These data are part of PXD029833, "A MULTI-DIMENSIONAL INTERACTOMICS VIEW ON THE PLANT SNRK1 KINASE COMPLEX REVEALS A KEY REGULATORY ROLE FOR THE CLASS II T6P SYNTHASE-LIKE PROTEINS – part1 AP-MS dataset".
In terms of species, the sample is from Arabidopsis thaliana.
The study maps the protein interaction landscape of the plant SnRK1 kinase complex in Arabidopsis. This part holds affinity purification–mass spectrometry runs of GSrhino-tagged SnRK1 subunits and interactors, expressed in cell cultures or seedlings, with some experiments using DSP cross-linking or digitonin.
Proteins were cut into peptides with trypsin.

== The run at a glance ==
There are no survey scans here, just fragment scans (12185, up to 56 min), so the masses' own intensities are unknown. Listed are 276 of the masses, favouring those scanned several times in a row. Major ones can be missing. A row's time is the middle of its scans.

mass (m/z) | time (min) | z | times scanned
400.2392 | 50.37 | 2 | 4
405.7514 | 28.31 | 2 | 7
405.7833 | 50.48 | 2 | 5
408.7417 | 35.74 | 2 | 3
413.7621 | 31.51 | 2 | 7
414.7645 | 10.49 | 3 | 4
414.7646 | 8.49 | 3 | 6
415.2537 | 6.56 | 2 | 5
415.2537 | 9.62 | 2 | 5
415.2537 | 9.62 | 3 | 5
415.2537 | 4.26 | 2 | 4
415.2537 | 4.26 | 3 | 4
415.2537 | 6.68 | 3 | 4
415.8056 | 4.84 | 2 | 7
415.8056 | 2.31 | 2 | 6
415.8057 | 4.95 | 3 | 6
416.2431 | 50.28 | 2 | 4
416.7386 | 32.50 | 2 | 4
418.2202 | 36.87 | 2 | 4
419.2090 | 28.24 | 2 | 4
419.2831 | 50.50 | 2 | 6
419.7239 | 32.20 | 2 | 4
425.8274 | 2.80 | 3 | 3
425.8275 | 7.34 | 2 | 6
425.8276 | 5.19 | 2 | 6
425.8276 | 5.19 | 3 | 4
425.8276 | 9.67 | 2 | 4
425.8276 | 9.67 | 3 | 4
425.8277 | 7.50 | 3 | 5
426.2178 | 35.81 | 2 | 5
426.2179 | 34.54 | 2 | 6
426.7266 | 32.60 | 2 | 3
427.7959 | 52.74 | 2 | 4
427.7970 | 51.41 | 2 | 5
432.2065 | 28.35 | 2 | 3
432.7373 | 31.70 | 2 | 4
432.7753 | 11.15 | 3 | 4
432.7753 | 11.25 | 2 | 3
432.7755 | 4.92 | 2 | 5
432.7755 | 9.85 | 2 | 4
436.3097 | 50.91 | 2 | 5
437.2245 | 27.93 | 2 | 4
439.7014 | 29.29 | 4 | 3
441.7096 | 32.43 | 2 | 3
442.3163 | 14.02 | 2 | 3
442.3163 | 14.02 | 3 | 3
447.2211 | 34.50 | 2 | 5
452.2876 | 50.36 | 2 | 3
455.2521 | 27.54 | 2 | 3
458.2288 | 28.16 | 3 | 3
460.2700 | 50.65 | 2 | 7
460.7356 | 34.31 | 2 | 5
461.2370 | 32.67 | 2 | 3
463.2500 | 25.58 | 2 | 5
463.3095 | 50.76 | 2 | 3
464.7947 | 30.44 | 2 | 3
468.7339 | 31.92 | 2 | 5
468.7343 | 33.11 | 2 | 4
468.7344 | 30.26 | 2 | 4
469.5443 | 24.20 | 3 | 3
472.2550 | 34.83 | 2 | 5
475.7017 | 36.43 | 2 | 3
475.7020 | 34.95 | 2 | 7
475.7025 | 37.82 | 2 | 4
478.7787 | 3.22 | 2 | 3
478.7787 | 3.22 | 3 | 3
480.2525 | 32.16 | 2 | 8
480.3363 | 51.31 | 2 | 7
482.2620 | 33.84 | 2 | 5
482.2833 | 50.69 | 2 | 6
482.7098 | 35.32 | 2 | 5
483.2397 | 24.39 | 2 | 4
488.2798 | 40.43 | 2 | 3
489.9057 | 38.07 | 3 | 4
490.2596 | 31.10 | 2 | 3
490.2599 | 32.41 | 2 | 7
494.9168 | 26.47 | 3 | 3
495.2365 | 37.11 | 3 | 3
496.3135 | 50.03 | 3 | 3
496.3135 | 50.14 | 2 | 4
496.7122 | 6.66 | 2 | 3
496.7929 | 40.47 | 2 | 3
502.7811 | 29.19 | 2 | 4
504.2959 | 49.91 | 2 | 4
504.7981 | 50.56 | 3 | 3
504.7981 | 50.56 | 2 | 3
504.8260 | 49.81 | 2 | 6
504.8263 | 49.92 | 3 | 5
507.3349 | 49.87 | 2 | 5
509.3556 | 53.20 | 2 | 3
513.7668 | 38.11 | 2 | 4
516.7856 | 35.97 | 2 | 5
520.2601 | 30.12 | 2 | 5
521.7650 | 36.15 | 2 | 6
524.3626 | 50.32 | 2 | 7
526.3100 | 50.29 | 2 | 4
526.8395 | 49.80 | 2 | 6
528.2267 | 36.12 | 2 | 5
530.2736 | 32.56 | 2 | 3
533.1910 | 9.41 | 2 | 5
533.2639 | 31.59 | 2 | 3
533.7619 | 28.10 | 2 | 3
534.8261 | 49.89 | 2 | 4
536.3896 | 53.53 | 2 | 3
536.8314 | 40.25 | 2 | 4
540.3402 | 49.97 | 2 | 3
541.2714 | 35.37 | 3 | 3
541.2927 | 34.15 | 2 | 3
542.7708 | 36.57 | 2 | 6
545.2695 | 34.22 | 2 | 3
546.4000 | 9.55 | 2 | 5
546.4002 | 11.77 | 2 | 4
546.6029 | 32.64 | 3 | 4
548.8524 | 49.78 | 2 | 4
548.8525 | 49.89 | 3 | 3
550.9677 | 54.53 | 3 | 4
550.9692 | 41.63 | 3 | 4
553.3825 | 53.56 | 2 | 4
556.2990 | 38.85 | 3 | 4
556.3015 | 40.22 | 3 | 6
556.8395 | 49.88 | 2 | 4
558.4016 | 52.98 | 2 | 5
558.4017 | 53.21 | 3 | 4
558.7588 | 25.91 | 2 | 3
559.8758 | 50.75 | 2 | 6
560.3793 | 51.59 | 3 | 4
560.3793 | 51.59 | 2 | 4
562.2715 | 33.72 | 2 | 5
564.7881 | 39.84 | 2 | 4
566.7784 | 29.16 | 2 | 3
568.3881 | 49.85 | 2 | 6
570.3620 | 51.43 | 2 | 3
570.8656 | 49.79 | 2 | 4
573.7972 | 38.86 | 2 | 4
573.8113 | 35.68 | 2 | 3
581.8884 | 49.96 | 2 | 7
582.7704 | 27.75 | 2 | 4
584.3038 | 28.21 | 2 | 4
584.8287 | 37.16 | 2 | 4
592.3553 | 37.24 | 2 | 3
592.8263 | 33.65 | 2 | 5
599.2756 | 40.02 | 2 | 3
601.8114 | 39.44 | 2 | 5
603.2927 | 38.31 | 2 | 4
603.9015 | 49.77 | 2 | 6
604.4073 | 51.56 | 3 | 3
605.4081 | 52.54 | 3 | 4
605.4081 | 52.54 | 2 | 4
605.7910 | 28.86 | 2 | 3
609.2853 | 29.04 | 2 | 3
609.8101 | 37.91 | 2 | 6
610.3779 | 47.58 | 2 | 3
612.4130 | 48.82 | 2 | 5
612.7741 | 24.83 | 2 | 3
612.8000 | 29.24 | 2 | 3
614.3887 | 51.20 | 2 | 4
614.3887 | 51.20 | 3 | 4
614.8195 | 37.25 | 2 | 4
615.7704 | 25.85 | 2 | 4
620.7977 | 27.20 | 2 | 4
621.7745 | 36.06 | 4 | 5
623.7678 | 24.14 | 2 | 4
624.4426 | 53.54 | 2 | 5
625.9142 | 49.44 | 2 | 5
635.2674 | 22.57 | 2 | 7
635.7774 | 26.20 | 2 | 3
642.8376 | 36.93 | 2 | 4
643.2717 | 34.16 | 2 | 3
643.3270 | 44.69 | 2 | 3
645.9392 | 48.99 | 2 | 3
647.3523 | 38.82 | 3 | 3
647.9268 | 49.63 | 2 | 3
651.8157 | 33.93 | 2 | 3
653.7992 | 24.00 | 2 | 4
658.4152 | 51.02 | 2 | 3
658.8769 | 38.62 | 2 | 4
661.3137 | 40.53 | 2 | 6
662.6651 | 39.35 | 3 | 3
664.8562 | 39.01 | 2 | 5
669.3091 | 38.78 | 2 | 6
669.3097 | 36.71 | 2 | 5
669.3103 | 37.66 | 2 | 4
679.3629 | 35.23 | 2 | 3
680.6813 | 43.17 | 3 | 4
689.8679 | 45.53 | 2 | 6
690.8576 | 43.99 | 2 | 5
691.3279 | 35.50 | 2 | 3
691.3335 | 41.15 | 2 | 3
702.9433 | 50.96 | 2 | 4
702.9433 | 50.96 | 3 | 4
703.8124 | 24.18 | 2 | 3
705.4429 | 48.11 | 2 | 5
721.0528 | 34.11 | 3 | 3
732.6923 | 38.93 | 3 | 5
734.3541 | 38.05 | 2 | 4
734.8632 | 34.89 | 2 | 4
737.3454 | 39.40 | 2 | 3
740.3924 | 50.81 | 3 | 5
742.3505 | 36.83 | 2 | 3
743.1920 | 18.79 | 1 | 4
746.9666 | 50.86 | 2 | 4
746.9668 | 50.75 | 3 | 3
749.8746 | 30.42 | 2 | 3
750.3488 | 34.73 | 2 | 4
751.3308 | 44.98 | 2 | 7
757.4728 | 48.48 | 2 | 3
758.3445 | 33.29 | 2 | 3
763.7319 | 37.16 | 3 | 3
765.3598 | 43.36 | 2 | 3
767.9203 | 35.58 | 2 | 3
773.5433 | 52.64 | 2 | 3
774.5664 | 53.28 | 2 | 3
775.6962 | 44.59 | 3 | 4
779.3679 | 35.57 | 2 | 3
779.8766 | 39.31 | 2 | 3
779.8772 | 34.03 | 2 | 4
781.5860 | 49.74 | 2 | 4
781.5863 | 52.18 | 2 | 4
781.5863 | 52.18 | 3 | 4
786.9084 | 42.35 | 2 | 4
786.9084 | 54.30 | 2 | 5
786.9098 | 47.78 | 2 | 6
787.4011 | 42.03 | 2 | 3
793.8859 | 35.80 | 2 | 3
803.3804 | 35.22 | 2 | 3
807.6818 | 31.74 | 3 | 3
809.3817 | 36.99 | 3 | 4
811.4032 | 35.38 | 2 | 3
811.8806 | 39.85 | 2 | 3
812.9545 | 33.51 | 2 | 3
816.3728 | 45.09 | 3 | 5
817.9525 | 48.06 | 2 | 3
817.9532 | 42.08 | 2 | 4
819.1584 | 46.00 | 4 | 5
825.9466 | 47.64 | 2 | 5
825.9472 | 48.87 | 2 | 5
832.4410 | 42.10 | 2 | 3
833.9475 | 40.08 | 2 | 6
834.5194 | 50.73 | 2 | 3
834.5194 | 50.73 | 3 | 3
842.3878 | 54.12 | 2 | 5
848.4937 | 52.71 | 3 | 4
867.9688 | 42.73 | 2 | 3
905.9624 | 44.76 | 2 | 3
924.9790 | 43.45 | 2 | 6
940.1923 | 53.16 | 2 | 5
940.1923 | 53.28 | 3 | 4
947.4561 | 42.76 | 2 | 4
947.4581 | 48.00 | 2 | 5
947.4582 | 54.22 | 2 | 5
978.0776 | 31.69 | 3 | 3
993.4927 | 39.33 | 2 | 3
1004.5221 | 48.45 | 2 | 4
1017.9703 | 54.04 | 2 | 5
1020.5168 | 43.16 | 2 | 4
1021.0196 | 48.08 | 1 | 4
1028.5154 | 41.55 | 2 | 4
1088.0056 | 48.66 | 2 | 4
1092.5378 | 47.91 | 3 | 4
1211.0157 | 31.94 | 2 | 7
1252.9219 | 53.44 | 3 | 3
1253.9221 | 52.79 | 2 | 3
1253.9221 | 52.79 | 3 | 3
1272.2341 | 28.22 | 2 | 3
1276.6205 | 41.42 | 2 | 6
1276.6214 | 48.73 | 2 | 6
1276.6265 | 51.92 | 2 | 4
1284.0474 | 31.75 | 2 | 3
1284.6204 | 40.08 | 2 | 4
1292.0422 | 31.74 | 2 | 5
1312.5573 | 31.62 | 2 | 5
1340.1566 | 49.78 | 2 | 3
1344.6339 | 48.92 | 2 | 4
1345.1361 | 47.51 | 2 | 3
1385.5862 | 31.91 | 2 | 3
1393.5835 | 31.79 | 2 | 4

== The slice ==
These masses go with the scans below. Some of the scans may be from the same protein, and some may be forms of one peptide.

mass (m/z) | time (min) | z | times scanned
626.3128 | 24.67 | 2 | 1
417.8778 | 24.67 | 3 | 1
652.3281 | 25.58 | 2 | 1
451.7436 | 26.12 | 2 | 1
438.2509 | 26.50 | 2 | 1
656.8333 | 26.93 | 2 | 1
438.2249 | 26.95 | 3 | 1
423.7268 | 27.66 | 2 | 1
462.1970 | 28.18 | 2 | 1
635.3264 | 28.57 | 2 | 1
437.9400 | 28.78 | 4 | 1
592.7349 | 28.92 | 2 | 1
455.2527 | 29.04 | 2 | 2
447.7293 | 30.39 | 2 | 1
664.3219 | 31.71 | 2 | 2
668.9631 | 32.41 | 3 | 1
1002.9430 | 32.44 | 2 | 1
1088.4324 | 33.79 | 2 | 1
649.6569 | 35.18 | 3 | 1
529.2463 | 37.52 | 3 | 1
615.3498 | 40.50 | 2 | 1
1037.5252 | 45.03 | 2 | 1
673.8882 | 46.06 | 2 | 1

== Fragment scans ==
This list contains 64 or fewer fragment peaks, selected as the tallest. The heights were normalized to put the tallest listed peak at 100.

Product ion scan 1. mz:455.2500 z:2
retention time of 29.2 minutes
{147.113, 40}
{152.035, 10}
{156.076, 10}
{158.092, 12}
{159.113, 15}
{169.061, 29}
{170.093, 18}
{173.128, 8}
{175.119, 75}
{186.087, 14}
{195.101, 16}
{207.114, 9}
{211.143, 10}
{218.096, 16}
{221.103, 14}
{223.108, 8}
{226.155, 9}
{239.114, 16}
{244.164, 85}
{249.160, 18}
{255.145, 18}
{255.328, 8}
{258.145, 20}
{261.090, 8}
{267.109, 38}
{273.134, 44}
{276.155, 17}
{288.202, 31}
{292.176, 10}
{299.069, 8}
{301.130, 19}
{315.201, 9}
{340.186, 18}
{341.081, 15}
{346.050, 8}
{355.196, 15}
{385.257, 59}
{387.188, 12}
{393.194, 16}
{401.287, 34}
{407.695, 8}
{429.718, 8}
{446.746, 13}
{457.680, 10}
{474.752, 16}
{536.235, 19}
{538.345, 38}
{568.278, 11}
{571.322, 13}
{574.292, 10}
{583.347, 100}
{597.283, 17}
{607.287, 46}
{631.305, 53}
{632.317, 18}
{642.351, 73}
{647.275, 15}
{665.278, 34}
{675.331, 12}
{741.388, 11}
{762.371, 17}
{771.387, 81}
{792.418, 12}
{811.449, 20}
Peak assignments: none made
Call: no peptide assigned

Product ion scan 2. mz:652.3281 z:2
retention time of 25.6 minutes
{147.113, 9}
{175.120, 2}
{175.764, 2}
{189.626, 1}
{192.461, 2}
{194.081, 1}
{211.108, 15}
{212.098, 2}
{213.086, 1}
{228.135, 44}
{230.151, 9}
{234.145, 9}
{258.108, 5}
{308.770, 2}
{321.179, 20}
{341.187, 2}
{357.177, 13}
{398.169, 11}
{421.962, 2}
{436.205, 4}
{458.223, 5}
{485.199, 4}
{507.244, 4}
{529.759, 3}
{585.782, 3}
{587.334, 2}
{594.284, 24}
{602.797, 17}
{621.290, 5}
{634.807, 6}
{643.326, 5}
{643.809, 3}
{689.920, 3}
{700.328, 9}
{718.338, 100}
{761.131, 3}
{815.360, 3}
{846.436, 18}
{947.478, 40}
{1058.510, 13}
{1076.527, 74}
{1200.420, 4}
Peak assignments: 147.113 [y1], 211.108 [b2-NH3], 228.135 [b2], 230.151 [internal TK], 234.145 [y2], 258.108 [internal QE], 321.179 [y3], 357.177 [b3], 398.169 [internal PNAD], 436.205 [y4], 458.223 [b4], 485.199 [internal PNADS], 507.244 [y5], 529.759 [y10-H2O²⁺], 594.284 [y11-NH3²⁺], 602.797 [y11²⁺], 621.290 [y6], 643.326 [precursor-H2O²⁺], 643.809 [precursor-NH3²⁺], 700.328 [y7-H2O], 718.338 [y7], 846.436 [y8], 947.478 [y9], 1058.510 [y10-H2O], 1076.527 [y10]
Call: VQETKPNADSSK
Probability: 99%

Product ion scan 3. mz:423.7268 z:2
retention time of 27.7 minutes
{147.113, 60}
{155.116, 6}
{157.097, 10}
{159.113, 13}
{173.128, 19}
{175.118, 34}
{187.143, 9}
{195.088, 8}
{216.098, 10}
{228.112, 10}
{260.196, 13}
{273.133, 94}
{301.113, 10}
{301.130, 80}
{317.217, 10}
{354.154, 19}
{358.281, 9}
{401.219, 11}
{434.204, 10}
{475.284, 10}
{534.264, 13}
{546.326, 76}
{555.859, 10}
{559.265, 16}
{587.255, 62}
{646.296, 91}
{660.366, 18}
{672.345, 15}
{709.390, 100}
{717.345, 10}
Peak assignments: 147.113 [y1], 216.098 [internal SAG], 260.196 [y2], 273.133 [a2], 301.130 [b2], 317.217 [y3], 354.154 [b3-H2O], 475.284 [y5], 546.326 [y6], 559.265 [a6], 587.255 [b6], 709.390 [y7]
Call: HYASAGLK
Probability: 99%

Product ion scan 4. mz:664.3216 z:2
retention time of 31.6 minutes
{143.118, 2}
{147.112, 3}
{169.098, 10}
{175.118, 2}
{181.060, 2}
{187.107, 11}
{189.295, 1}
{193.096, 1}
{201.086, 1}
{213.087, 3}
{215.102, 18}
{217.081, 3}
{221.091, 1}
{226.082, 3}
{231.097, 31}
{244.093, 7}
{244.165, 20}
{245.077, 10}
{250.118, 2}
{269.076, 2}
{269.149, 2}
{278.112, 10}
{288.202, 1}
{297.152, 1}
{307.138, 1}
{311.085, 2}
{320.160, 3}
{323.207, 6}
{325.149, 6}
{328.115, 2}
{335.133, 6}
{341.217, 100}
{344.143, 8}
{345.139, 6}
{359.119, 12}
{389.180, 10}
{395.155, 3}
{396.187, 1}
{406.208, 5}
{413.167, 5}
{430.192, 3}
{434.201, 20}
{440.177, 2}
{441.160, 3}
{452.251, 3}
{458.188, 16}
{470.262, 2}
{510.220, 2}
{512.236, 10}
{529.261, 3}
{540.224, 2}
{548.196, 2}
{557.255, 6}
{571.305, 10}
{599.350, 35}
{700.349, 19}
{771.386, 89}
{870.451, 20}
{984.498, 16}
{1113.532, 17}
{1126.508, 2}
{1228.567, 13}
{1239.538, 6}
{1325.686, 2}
Peak assignments: 147.112 [y1], 187.107 [a2], 201.086 [internal AE], 213.087 [internal ET-H2O], 215.102 [b2], 217.081 [internal DE-CO], 226.082 [internal EN-H2O], 231.097 [internal ET], 244.093 [internal EN], 244.165 [y2], 245.077 [internal DE], 323.207 [y3-H2O], 341.217 [y3], 344.143 [b3], 359.119 [internal DEN], 430.192 [a4], 440.177 [b4-H2O], 441.160 [b4-NH3], 452.251 [y4-H2O], 458.188 [b4], 470.262 [y4], 529.261 [a5], 540.224 [b5-NH3], 557.255 [b5], 571.305 [y5], 700.349 [y6], 771.386 [y7], 870.451 [y8], 984.498 [y9], 1113.532 [y10], 1228.567 [y11]
Call: VDENVAETEPPK
Probability: 99%

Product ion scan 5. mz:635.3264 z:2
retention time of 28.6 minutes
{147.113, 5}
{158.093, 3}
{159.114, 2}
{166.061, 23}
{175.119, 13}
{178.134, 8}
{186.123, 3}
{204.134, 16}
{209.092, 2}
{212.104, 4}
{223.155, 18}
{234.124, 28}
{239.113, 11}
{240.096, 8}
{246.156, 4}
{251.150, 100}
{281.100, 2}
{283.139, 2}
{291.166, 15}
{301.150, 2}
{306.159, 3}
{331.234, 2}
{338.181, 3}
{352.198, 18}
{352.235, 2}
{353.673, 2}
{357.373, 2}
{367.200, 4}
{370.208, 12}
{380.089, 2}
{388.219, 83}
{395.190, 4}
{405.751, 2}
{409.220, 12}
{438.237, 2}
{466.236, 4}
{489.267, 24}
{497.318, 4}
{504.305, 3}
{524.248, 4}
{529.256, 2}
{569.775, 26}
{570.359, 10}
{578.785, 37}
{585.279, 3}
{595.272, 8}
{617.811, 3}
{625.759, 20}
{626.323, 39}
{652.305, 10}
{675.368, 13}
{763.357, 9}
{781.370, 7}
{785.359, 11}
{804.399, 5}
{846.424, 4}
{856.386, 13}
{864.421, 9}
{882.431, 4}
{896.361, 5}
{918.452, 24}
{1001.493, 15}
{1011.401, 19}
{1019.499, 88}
Peak assignments: 147.113 [y1], 186.123 [y2-H2O], 204.134 [y2], 223.155 [a2], 239.113 [internal HT], 251.150 [b2], 291.166 [y3], 338.181 [y7²⁺], 352.198 [b3], 370.208 [y4-H2O], 388.219 [y4], 466.236 [b4], 489.267 [y5], 569.775 [y11-H2O²⁺], 578.785 [y11²⁺], 626.323 [precursor-H2O²⁺], 675.368 [y7], 804.399 [y8], 864.421 [b8-H2O], 882.431 [b8], 918.452 [y9], 1001.493 [y10-H2O], 1019.499 [y10]
Call: LHTNESVTPSGK
Probability: 99%
Looks chimeric with: QQDDEQDYAR, 2+, precursor 634.26. Ions: 175.119 [y1], 246.156 [y2], 409.220 [y3], 524.248 [y4], 652.305 [y5], 1011.401 [y8]

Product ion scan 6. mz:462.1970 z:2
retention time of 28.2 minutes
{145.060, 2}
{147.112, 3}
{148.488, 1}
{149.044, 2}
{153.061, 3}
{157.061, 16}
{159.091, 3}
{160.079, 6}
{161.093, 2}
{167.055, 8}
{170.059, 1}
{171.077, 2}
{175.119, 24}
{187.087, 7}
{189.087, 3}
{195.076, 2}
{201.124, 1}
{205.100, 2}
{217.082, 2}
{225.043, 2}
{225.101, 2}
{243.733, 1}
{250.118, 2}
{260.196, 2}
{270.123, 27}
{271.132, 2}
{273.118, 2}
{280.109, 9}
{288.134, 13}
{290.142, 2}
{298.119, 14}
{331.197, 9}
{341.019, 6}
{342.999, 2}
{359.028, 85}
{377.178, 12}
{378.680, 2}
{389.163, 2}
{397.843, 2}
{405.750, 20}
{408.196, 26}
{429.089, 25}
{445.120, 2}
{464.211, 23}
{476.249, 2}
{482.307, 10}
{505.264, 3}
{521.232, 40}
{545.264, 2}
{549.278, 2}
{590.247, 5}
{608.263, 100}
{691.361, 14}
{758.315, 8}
Peak assignments: 145.060 [internal SG], 159.091 [W immonium], 175.119 [y1], 273.118 [y2-NH3], 288.134 [a2], 290.142 [y2], 298.119 [b2-H2O], 377.178 [y3], 389.163 [y7-NH3²⁺], 464.211 [y4], 521.232 [y5], 590.247 [y6-H2O], 608.263 [y6]
Call: EWSGSSDR
Probability: 99%

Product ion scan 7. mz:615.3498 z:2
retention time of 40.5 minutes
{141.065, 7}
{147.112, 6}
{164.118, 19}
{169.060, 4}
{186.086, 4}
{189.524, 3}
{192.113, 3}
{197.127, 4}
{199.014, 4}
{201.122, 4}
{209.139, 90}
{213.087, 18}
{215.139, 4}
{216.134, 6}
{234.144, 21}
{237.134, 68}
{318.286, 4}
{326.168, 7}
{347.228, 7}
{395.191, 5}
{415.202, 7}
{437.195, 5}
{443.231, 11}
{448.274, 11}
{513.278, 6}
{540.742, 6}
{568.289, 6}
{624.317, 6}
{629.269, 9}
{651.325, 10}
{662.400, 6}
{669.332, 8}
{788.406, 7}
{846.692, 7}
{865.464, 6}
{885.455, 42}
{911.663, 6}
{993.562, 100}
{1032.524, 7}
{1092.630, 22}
Peak assignments: 147.112 [y1], 197.127 [internal IT-H2O], 201.122 [internal LS], 209.139 [a2], 215.139 [internal IT], 216.134 [y2-H2O], 234.144 [y2], 237.134 [b2], 326.168 [b6-H2O²⁺], 347.228 [y3], 437.195 [b4-H2O], 448.274 [y4], 568.289 [b5], 651.325 [b6-H2O], 662.400 [y6], 669.332 [b6], 865.464 [b8-H2O], 993.562 [y9], 1092.630 [y10]
Call: HVSMITITLSK
Probability: 99%

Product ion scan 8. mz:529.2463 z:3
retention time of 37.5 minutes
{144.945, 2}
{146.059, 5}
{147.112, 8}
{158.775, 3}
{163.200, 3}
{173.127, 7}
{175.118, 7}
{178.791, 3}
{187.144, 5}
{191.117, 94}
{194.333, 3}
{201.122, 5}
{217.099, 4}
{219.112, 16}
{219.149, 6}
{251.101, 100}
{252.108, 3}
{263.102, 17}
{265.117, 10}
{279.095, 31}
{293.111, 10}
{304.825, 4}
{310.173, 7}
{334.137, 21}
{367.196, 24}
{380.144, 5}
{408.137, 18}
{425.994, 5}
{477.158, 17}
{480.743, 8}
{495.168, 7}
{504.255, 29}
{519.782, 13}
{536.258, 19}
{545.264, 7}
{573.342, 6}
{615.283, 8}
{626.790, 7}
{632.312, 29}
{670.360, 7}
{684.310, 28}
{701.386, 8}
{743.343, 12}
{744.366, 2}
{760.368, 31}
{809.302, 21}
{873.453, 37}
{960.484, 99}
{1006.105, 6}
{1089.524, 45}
Peak assignments: 147.112 [y1], 173.127 [internal SL-CO], 191.117 [a2], 201.122 [internal SL], 219.112 [b2], 251.101 [internal DY-CO], 263.102 [internal FD], 265.117 [internal YE-CO], 279.095 [internal DY], 293.111 [internal YE], 310.173 [y2], 334.137 [b3], 367.196 [y3], 380.144 [internal YES], 408.137 [internal DYE], 480.743 [y8²⁺], 495.168 [internal DYES], 504.255 [y4], 536.258 [y9-H2O²⁺], 545.264 [y9²⁺], 615.283 [y5-NH3], 632.312 [y5], 684.310 [y11²⁺], 743.343 [y6-NH3], 760.368 [y6], 873.453 [y7], 960.484 [y8], 1089.524 [y9]
Call: AFDYESLQQHGYK
Probability: 99%

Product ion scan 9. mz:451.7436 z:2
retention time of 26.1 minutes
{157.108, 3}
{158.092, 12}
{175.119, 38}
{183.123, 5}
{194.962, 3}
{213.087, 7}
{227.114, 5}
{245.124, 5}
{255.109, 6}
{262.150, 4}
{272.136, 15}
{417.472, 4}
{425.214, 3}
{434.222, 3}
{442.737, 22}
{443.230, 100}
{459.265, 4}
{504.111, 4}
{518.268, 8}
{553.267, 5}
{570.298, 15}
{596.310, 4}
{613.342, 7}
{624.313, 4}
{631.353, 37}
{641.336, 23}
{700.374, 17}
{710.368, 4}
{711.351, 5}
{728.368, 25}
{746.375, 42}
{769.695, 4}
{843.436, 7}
Peak assignments: 157.108 [y1-H2O], 158.092 [y1-NH3], 175.119 [y1], 245.124 [y2-NH3], 255.109 [b2-NH3], 262.150 [y2], 272.136 [b2], 425.214 [b4-NH3], 442.737 [precursor-H2O²⁺], 443.230 [precursor-NH3²⁺], 518.268 [y5], 553.267 [b5-NH3], 570.298 [b5], 613.342 [y6-H2O], 624.313 [b6-NH3], 631.353 [y6], 641.336 [b6], 700.374 [a7], 728.368 [b7], 746.375 [y7]
Call: RDLGQASR
Probability: 99%

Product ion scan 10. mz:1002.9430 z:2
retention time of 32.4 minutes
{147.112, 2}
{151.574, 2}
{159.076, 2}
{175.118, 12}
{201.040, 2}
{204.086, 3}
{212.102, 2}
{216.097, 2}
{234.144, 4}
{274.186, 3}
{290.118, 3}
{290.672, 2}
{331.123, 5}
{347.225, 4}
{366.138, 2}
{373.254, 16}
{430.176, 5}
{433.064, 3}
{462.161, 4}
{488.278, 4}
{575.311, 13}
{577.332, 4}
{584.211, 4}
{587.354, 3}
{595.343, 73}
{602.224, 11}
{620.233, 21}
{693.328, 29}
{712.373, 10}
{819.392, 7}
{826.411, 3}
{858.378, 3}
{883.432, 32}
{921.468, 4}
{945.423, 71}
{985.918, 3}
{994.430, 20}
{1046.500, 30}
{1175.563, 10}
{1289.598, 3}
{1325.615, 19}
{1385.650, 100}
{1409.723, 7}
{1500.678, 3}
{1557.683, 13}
Peak assignments: 159.076 [b2], 175.118 [y1], 212.102 [internal PN], 216.097 [internal GTG], 274.186 [y2], 290.118 [b3], 331.123 [internal GTGD], 373.254 [y3], 430.176 [b5-H2O], 488.278 [y4], 575.311 [y5], 602.224 [b7-H2O], 620.233 [b7], 693.328 [y12²⁺], 712.373 [y6], 826.411 [y7], 858.378 [y16²⁺], 883.432 [y8], 994.430 [precursor-NH3²⁺], 1046.500 [y9], 1385.650 [y12], 1500.678 [y13], 1557.683 [y14]
Call: TGMGTGDPNQYGNHSDVVR
Probability: 99%

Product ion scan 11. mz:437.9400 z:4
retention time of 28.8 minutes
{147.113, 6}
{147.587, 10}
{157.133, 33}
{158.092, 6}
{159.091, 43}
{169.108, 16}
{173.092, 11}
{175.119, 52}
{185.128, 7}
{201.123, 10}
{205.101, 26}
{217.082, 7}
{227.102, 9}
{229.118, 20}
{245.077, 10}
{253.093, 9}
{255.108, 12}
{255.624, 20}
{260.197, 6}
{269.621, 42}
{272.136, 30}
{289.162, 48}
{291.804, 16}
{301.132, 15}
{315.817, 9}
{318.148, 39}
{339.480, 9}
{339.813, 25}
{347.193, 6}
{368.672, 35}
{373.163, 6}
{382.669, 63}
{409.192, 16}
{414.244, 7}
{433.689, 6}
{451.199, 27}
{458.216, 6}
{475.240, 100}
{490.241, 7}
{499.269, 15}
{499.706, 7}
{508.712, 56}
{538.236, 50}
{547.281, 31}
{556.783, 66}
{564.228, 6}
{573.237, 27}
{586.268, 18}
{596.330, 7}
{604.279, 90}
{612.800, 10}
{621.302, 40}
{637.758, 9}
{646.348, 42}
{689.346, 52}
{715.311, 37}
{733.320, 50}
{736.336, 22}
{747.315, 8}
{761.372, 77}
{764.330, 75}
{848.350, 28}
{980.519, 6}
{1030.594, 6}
Peak assignments: 147.587 [b2²⁺], 158.092 [y1-NH3], 159.091 [W immonium], 175.119 [y1], 205.101 [b3²⁺], 217.082 [internal DE-CO], 227.102 [internal EP], 245.077 [internal DE], 253.093 [internal HD], 269.621 [b4²⁺], 272.136 [y2-NH3], 289.162 [y2], 301.132 [b7³⁺], 318.148 [b5²⁺], 339.480 [b8³⁺], 382.669 [b6²⁺], 409.192 [b3], 451.199 [b7²⁺], 458.216 [y3-NH3], 475.240 [y3], 499.706 [b8-H2O²⁺], 508.712 [b8²⁺], 538.236 [b4], 564.228 [b9-H2O²⁺], 573.237 [b9²⁺], 586.268 [y4-H2O], 604.279 [y4], 637.758 [b10²⁺], 715.311 [y5-H2O], 733.320 [y5], 736.336 [a6], 764.330 [b6], 848.350 [y6]
Call: HRDEPEHDEEWNR
Probability: 99%

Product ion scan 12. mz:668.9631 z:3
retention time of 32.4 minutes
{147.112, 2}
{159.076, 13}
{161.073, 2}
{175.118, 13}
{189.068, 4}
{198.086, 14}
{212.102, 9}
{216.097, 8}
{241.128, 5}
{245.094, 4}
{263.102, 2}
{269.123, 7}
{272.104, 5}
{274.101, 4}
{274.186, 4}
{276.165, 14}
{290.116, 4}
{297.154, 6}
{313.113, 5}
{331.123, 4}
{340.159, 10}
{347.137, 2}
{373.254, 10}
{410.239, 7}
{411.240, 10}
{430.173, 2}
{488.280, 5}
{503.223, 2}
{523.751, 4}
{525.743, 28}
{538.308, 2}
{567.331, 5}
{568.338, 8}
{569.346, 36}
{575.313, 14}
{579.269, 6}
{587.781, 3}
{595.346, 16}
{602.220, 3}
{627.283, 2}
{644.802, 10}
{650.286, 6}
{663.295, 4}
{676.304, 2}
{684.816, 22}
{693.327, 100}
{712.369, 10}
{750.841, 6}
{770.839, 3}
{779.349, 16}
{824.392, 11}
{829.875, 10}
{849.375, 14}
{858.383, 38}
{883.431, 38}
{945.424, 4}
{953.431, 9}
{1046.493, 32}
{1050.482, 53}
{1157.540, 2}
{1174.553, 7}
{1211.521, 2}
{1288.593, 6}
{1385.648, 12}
Same neutral mass as scan 10, at another charge and at about the same time. Recurring here: that scan's y4, y5, y6, y8, y9, y12, y12²⁺ and y16²⁺.
Peak assignments: 159.076 [b2], 161.073 [internal GM-CO], 175.118 [y1], 189.068 [internal GM], 198.086 [internal GTG-H2O], 212.102 [internal PN], 216.097 [internal GTG], 272.104 [b3-H2O], 274.101 [internal TGD], 274.186 [y2], 290.116 [b3], 331.123 [internal GTGD], 340.159 [internal PNQ], 347.137 [b4], 373.254 [y3], 430.173 [b5-H2O], 488.280 [y4], 503.223 [internal PNQY], 523.751 [y9²⁺], 575.313 [y5], 579.269 [y10-NH3²⁺], 587.781 [y10²⁺], 602.220 [b7-H2O], 644.802 [y11²⁺], 684.816 [y12-NH3²⁺], 693.327 [y12²⁺], 712.369 [y6], 750.841 [y13²⁺], 770.839 [y14-NH3²⁺], 779.349 [y14²⁺], 829.875 [y15²⁺], 849.375 [y16-H2O²⁺], 858.383 [y16²⁺], 883.431 [y8], 1046.493 [y9], 1174.553 [y10], 1288.593 [y11], 1385.648 [y12]
Call: TGMGTGDPNQYGNHSDVVR
Probability: 99%

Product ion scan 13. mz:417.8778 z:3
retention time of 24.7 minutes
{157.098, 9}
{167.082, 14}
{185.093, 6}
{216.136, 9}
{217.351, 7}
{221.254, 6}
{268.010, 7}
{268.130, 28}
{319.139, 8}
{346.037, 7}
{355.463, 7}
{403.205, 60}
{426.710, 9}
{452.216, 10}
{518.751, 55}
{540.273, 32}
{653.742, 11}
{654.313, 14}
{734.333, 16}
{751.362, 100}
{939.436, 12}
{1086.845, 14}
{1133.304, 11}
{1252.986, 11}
Peak assignments: 157.098 [b3²⁺], 167.082 [internal PS-H2O], 185.093 [internal PS], 216.136 [b2], 319.139 [y7-NH3²⁺], 403.205 [y5], 426.710 [y9²⁺], 518.751 [y11²⁺], 540.273 [y6], 654.313 [y7], 734.333 [y8-NH3], 751.362 [y8], 939.436 [y10]
Call: SKPSTPNHGGGGR
Probability: 99%

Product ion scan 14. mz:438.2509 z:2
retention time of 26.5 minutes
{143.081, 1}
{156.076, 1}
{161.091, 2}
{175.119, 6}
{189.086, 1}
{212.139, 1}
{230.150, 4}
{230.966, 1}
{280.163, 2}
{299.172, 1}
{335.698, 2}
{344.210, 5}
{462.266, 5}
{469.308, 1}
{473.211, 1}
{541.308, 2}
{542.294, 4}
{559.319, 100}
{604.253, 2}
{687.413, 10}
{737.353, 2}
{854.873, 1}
Peak assignments: 161.091 [a2], 175.119 [y1], 189.086 [b2], 212.139 [internal TK-H2O], 230.150 [internal TK], 280.163 [y5²⁺], 299.172 [b3-H2O], 335.698 [y6-NH3²⁺], 344.210 [y6²⁺], 462.266 [y4], 541.308 [y5-H2O], 542.294 [y5-NH3], 559.319 [y5], 687.413 [y6]
Call: STKPSSLR
Probability: 99%

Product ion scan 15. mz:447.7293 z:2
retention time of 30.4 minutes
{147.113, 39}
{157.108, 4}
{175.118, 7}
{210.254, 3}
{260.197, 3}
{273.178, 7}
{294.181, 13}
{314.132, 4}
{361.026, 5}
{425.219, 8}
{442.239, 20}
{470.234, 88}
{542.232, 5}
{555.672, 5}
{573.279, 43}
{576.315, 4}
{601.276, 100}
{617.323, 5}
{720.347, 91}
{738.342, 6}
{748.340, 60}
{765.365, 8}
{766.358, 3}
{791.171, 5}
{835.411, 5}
Peak assignments: 147.113 [y1], 294.181 [y2], 314.132 [internal PSE], 425.219 [y3], 442.239 [a4], 470.234 [b4], 573.279 [a5], 601.276 [b5], 720.347 [y6-H2O], 738.342 [y6], 748.340 [b6]
Call: RPSEMFK
Probability: 95%

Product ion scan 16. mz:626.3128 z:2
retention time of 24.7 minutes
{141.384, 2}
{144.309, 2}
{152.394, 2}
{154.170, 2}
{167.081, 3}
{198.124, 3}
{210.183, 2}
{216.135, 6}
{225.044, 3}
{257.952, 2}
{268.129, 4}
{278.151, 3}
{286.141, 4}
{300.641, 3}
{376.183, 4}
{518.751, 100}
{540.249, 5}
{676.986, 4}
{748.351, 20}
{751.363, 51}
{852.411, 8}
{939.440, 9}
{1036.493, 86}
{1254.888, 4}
Same neutral mass as scan 13, in a different charge state and at about the same time. The peaks in common include scan 13's b2, y8, y10 and y11²⁺.
Peak assignments: 198.124 [b2-H2O], 216.135 [b2], 268.129 [internal PST-H2O], 286.141 [internal PST], 376.183 [y8²⁺], 518.751 [y11²⁺], 751.363 [y8], 852.411 [y9], 939.440 [y10], 1036.493 [y11]
Call: SKPSTPNHGGGGR
Probability: 90%

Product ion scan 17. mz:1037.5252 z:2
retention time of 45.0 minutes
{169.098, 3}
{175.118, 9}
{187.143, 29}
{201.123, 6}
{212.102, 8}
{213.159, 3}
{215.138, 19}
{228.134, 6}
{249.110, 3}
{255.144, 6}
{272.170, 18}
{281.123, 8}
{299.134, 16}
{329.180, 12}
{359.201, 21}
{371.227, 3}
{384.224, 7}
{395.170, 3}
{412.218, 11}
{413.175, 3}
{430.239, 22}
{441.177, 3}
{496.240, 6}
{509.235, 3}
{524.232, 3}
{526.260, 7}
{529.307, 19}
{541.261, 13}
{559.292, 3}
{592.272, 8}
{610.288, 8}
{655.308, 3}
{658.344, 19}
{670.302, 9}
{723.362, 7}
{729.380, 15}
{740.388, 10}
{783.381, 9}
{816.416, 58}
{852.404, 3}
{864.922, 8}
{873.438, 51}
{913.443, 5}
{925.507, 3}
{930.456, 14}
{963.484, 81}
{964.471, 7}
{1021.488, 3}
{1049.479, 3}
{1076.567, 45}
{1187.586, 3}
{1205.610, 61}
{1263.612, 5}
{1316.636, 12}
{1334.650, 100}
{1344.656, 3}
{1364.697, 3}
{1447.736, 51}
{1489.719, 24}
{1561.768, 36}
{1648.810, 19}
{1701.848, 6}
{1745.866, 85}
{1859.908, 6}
Peak assignments: 175.118 [y1], 187.143 [a2], 212.102 [internal NP], 215.138 [b2], 228.134 [internal LN], 255.144 [y2-NH3], 272.170 [y2], 281.123 [internal NPS-H2O], 299.134 [internal NPS], 329.180 [b3], 359.201 [y3], 412.218 [internal LNPS], 413.175 [internal NPSN], 430.239 [y4], 496.240 [b5-NH3], 529.307 [y5], 541.261 [internal PSNLE], 658.344 [y6], 670.302 [internal PSNLEE], 723.362 [b7-NH3], 729.380 [y7], 740.388 [b7], 816.416 [y8], 852.404 [b8-NH3], 864.922 [y16-NH3²⁺], 873.438 [y16²⁺], 930.456 [y17²⁺], 963.484 [y9], 1076.567 [y10], 1205.610 [y11], 1316.636 [y12-H2O], 1334.650 [y12], 1447.736 [y13], 1561.768 [y14], 1648.810 [y15], 1745.866 [y16], 1859.908 [y17]
Call: TLNPSNLEELFSAEVASPR
Probability: 99%

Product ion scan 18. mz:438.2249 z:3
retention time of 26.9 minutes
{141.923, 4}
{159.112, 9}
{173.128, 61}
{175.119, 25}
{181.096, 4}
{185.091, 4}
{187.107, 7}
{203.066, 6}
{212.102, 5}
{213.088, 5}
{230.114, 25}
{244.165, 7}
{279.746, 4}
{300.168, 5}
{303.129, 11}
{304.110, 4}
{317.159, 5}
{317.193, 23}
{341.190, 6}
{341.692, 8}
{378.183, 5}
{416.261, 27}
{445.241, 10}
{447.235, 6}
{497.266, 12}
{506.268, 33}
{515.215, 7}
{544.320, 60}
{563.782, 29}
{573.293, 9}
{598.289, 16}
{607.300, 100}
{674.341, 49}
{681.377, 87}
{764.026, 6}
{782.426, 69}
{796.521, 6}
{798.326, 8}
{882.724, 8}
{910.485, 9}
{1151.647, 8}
Peak assignments: 159.112 [a2], 175.119 [y1], 187.107 [b2], 203.066 [internal SD], 212.102 [internal TQ-H2O], 230.114 [internal TQ], 300.168 [y3-NH3], 317.193 [y3], 341.190 [y6²⁺], 416.261 [y4], 447.235 [y8-NH3²⁺], 497.266 [y9-H2O²⁺], 506.268 [y9²⁺], 544.320 [y5], 563.782 [y10²⁺], 598.289 [y11-H2O²⁺], 607.300 [y11²⁺], 681.377 [y6], 782.426 [y7], 910.485 [y8]
Call: VSDTQTHQVAAR
Probability: 99%

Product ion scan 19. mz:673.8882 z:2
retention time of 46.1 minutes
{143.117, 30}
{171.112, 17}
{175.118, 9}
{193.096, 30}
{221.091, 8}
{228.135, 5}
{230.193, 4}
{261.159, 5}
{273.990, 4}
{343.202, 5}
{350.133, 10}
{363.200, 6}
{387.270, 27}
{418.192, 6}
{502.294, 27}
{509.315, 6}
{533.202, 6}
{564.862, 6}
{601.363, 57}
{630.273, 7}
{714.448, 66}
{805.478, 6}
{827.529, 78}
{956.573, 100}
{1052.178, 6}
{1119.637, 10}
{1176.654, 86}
Peak assignments: 143.117 [a2], 171.112 [b2], 175.118 [y1], 193.096 [internal GY-CO], 221.091 [internal GY], 228.135 [b3], 350.133 [internal GYE], 387.270 [y3], 502.294 [y4], 601.363 [y5], 714.448 [y6], 827.529 [y7], 956.573 [y8], 1119.637 [y9], 1176.654 [y10]
Call: GIGYELLVDVLR
Probability: 99%

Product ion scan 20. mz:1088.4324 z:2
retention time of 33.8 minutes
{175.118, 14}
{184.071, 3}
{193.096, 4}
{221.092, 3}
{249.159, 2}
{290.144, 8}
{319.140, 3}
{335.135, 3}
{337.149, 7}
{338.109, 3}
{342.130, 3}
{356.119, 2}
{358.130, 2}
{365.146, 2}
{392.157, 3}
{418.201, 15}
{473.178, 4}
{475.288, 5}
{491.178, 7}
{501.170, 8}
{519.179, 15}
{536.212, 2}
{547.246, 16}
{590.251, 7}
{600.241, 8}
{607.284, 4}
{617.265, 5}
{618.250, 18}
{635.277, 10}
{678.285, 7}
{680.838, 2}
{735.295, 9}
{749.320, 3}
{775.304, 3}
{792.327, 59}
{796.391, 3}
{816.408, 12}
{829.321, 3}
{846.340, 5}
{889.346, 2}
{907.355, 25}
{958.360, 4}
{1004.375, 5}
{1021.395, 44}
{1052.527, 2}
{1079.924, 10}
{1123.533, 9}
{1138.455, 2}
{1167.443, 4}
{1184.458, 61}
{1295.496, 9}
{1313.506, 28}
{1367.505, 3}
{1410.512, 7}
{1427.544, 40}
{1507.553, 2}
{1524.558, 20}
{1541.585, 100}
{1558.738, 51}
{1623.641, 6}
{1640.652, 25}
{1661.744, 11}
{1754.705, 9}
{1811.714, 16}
Peak assignments: 175.118 [y1], 184.071 [b3-H2O], 193.096 [internal GY-CO], 221.092 [internal GY], 290.144 [y2], 335.135 [internal YGN], 337.149 [a4], 365.146 [b4], 392.157 [internal GYGN], 418.201 [y3], 519.179 [b6-NH3], 536.212 [b6], 547.246 [y4], 607.284 [a7], 617.265 [b7-H2O], 618.250 [b7-NH3], 635.277 [b7], 678.285 [y5], 735.295 [y6], 749.320 [b8], 775.304 [y7-NH3], 792.327 [y7], 846.340 [b9-NH3], 889.346 [y8-H2O], 907.355 [y8], 1004.375 [y9-NH3], 1021.395 [y9], 1079.924 [precursor-NH3²⁺], 1167.443 [y10-NH3], 1184.458 [y10], 1295.496 [y11-H2O], 1313.506 [y11], 1367.505 [b13-NH3], 1410.512 [y12-NH3], 1427.544 [y12], 1524.558 [y13-NH3], 1541.585 [y13], 1623.641 [y14-NH3], 1640.652 [y14], 1754.705 [y15], 1811.714 [y16]
Call: GSGYGNVNNEYNDGGMEQDR
Probability: 99%

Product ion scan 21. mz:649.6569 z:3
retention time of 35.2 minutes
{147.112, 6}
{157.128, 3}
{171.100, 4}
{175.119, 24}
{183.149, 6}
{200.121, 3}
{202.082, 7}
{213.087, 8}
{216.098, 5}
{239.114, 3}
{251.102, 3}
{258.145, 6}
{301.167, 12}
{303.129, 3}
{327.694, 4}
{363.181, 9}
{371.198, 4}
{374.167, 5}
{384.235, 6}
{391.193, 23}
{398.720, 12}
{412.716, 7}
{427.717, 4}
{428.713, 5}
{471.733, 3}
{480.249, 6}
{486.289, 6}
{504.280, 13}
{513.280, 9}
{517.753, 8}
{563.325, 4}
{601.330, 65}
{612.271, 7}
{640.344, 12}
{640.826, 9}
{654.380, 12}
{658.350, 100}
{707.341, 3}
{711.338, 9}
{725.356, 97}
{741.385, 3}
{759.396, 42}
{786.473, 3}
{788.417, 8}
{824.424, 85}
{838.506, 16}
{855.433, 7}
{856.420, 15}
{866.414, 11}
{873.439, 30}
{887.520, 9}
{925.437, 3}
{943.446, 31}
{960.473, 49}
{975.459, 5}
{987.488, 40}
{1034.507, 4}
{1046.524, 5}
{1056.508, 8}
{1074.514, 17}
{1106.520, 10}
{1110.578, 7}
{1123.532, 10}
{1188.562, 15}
Peak assignments: 175.119 [y1], 202.082 [internal SN], 213.087 [internal PD], 216.098 [internal NT], 251.102 [internal YS], 301.167 [y5²⁺], 303.129 [internal SNT], 363.181 [b6²⁺], 371.198 [y7-H2O²⁺], 374.167 [y3-NH3], 384.235 [b3], 391.193 [y3], 412.716 [b7²⁺], 428.713 [y8-NH3²⁺], 471.733 [y9-H2O²⁺], 504.280 [y4], 513.280 [b4], 601.330 [y5], 640.344 [y6-H2O], 658.350 [y6], 707.341 [b6-H2O], 725.356 [b6], 741.385 [y7-H2O], 759.396 [y7], 824.424 [b7], 855.433 [y8-H2O], 856.420 [y8-NH3], 873.439 [y8], 943.446 [y9-NH3], 960.473 [y9], 987.488 [b8], 1046.524 [a9], 1056.508 [b9-H2O], 1074.514 [b9], 1123.532 [y10], 1188.562 [b10]
Call: LNREPDVYSNTGPITDR
Probability: 99%

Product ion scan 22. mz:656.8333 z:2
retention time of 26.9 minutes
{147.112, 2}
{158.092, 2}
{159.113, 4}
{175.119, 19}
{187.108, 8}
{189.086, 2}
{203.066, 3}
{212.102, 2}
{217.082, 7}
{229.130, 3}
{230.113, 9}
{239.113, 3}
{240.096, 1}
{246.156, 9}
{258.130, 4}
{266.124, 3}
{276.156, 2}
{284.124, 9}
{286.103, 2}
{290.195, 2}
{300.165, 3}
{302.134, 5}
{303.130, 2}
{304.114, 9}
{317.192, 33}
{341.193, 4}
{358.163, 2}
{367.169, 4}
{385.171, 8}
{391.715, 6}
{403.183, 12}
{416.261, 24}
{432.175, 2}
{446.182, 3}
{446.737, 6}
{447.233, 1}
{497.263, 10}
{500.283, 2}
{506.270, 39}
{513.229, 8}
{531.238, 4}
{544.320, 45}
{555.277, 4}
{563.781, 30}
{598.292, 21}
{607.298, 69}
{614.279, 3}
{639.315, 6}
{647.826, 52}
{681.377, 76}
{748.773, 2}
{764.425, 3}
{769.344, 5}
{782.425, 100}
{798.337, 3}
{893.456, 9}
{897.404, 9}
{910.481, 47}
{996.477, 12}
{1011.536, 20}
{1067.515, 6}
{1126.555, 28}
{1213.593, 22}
Same neutral mass as scan 18, at another charge and at about the same time. Shared peaks include that scan's y5, y6, y6²⁺, y7, y8, y9²⁺, y10²⁺ and y11²⁺.
Peak assignments: 158.092 [y1-NH3], 159.113 [a2], 175.119 [y1], 187.108 [b2], 189.086 [internal DT-CO], 203.066 [internal SD], 212.102 [internal TQ-H2O], 217.082 [internal DT], 229.130 [y2-NH3], 230.113 [internal TQ], 239.113 [internal TH], 246.156 [y2], 266.124 [internal HQ], 284.124 [b3-H2O], 286.103 [internal SDT-H2O], 300.165 [y3-NH3], 302.134 [b3], 304.114 [internal SDT], 317.192 [y3], 341.193 [y6²⁺], 367.169 [internal QTH], 385.171 [b7²⁺], 391.715 [y7²⁺], 403.183 [b4], 416.261 [y4], 446.737 [y8-H2O²⁺], 447.233 [y8-NH3²⁺], 497.263 [y9-H2O²⁺], 506.270 [y9²⁺], 513.229 [b5-H2O], 531.238 [b5], 544.320 [y5], 563.781 [y10²⁺], 598.292 [y11-H2O²⁺], 607.298 [y11²⁺], 614.279 [b6-H2O], 647.826 [precursor-H2O²⁺], 681.377 [y6], 769.344 [b7], 782.425 [y7], 893.456 [y8-NH3], 897.404 [b8], 910.481 [y8], 996.477 [b9], 1011.536 [y9], 1067.515 [b10], 1126.555 [y10], 1213.593 [y11]
Call: VSDTQTHQVAAR
Probability: 99%

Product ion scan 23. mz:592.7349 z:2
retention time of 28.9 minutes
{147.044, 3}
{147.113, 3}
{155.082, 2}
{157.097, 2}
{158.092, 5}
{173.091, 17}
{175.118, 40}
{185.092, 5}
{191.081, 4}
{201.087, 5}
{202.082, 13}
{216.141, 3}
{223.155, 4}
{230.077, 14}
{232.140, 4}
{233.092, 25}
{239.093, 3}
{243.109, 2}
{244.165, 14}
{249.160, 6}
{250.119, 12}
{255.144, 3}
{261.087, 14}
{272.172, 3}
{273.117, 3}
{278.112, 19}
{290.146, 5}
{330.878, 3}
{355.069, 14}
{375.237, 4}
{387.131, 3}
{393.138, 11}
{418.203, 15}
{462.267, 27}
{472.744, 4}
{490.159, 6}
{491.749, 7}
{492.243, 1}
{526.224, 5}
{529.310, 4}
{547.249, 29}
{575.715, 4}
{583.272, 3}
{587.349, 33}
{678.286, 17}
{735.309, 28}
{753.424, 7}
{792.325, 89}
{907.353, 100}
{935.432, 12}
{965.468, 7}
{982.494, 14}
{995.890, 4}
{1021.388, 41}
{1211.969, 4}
Against scan 20, this peptide measures about 991.39 Da lighter. The peaks in common include scan 20's y2, y3, y4, y5, y6, y7, y8 and y9.
Peak assignments: 158.092 [y1-NH3], 175.118 [y1], 202.082 [internal ND-CO], 230.077 [internal ND], 250.119 [a2], 261.087 [b2-NH3], 273.117 [y2-NH3], 278.112 [b2], 290.146 [y2], 393.138 [b3], 418.203 [y3], 490.159 [b5-NH3], 547.249 [y4], 678.286 [y5], 735.309 [y6], 792.325 [y7], 907.353 [y8], 1021.388 [y9]
Call: YNDGGMEQDR
Probability: 99%

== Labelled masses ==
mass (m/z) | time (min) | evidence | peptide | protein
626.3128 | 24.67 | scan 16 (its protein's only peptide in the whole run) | SKPSTPNHGGGGR | RNA-binding (RRM/RBD/RNP motifs) family protein (F4I321) (rests on one peptide)
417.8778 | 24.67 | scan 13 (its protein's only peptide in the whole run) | SKPSTPNHGGGGR | RNA-binding (RRM/RBD/RNP motifs) family protein (F4I321) (rests on one peptide)
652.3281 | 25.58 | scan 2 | VQETKPNADSSK | Transcription factor 25 (A0A178VSX5)
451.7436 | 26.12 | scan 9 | RDLGQASR | Uncharacterized protein (A0A654FLZ1)
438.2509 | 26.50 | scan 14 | STKPSSLR | EXA1
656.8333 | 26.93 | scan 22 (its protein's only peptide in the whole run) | VSDTQTHQVAAR | Ubiquitin carboxyl-terminal hydrolase 26 (A0A7G2ESJ4) (rests on one peptide)
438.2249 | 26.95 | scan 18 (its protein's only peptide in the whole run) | VSDTQTHQVAAR | Ubiquitin carboxyl-terminal hydrolase 26 (A0A7G2ESJ4) (rests on one peptide)
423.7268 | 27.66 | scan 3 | HYASAGLK | At1g15480
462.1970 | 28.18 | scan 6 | EWSGSSDR | RRM domain-containing protein (A0A5S9YFG5)
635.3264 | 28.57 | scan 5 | LHTNESVTPSGK | Btz domain-containing protein (A0A5S9UHV7)
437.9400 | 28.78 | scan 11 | HRDEPEHDEEWNR | RRM domain-containing protein (A0A5S9YFG5)
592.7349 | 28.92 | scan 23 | YNDGGMEQDR | hypothetical protein (A0A7G2DUN1)
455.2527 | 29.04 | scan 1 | not assigned | -
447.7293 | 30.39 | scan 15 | RPSEMFK | At1g15480
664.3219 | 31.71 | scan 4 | VDENVAETEPPK | ACHT2 (A0A178USJ2)
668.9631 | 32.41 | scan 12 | TGMGTGDPNQYGNHSDVVR | EXA1
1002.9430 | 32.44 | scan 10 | TGMGTGDPNQYGNHSDVVR | EXA1
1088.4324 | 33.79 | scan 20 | GSGYGNVNNEYNDGGMEQDR | hypothetical protein (A0A7G2DUN1)
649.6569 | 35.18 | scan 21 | LNREPDVYSNTGPITDR | PAT1
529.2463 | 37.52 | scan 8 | AFDYESLQQHGYK | Uncharacterized protein (A0A654FLZ1)
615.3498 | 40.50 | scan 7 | HVSMITITLSK | hypothetical protein (A0A7G2DUN1)
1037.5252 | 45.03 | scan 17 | TLNPSNLEELFSAEVASPR | At5g12850
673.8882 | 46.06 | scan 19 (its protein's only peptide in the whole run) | GIGYELLVDVLR | At5g11010 (rests on one peptide)

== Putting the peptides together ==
- Scans 3 and 15: 2 peptides of Pentatricopeptide repeat-containing protein At1g15480, mitochondrial (At1g15480, Q9XI21). These scans cover residues 126-132 and 340-347 of its 594 residues.
- Scans 6 and 11: 2 peptides of RRM domain-containing protein (C24_LOCUS25672, A0A5S9YFG5). These scans cover residues 569-576 and 660-672 of its 708 residues.
- Scans 7, 20 and 23: 3 peptides of hypothetical protein (AT9943_LOCUS1748, A0A7G2DUN1). These scans cover residues 52-62 and 156-175 of its 787 residues.
- Scans 8 and 9: 2 peptides of Uncharacterized protein (AN1_LOCUS17275, A0A654FLZ1). These scans cover residues 63-75 and 148-155 of its 178 residues.
- Scans 10, 12 and 14: 2 peptides of Protein ESSENTIAL FOR POTEXVIRUS ACCUMULATION 1 (EXA1, Q9FMM3). These scans cover residues 52-70 and 1424-1431 of its 1714 residues.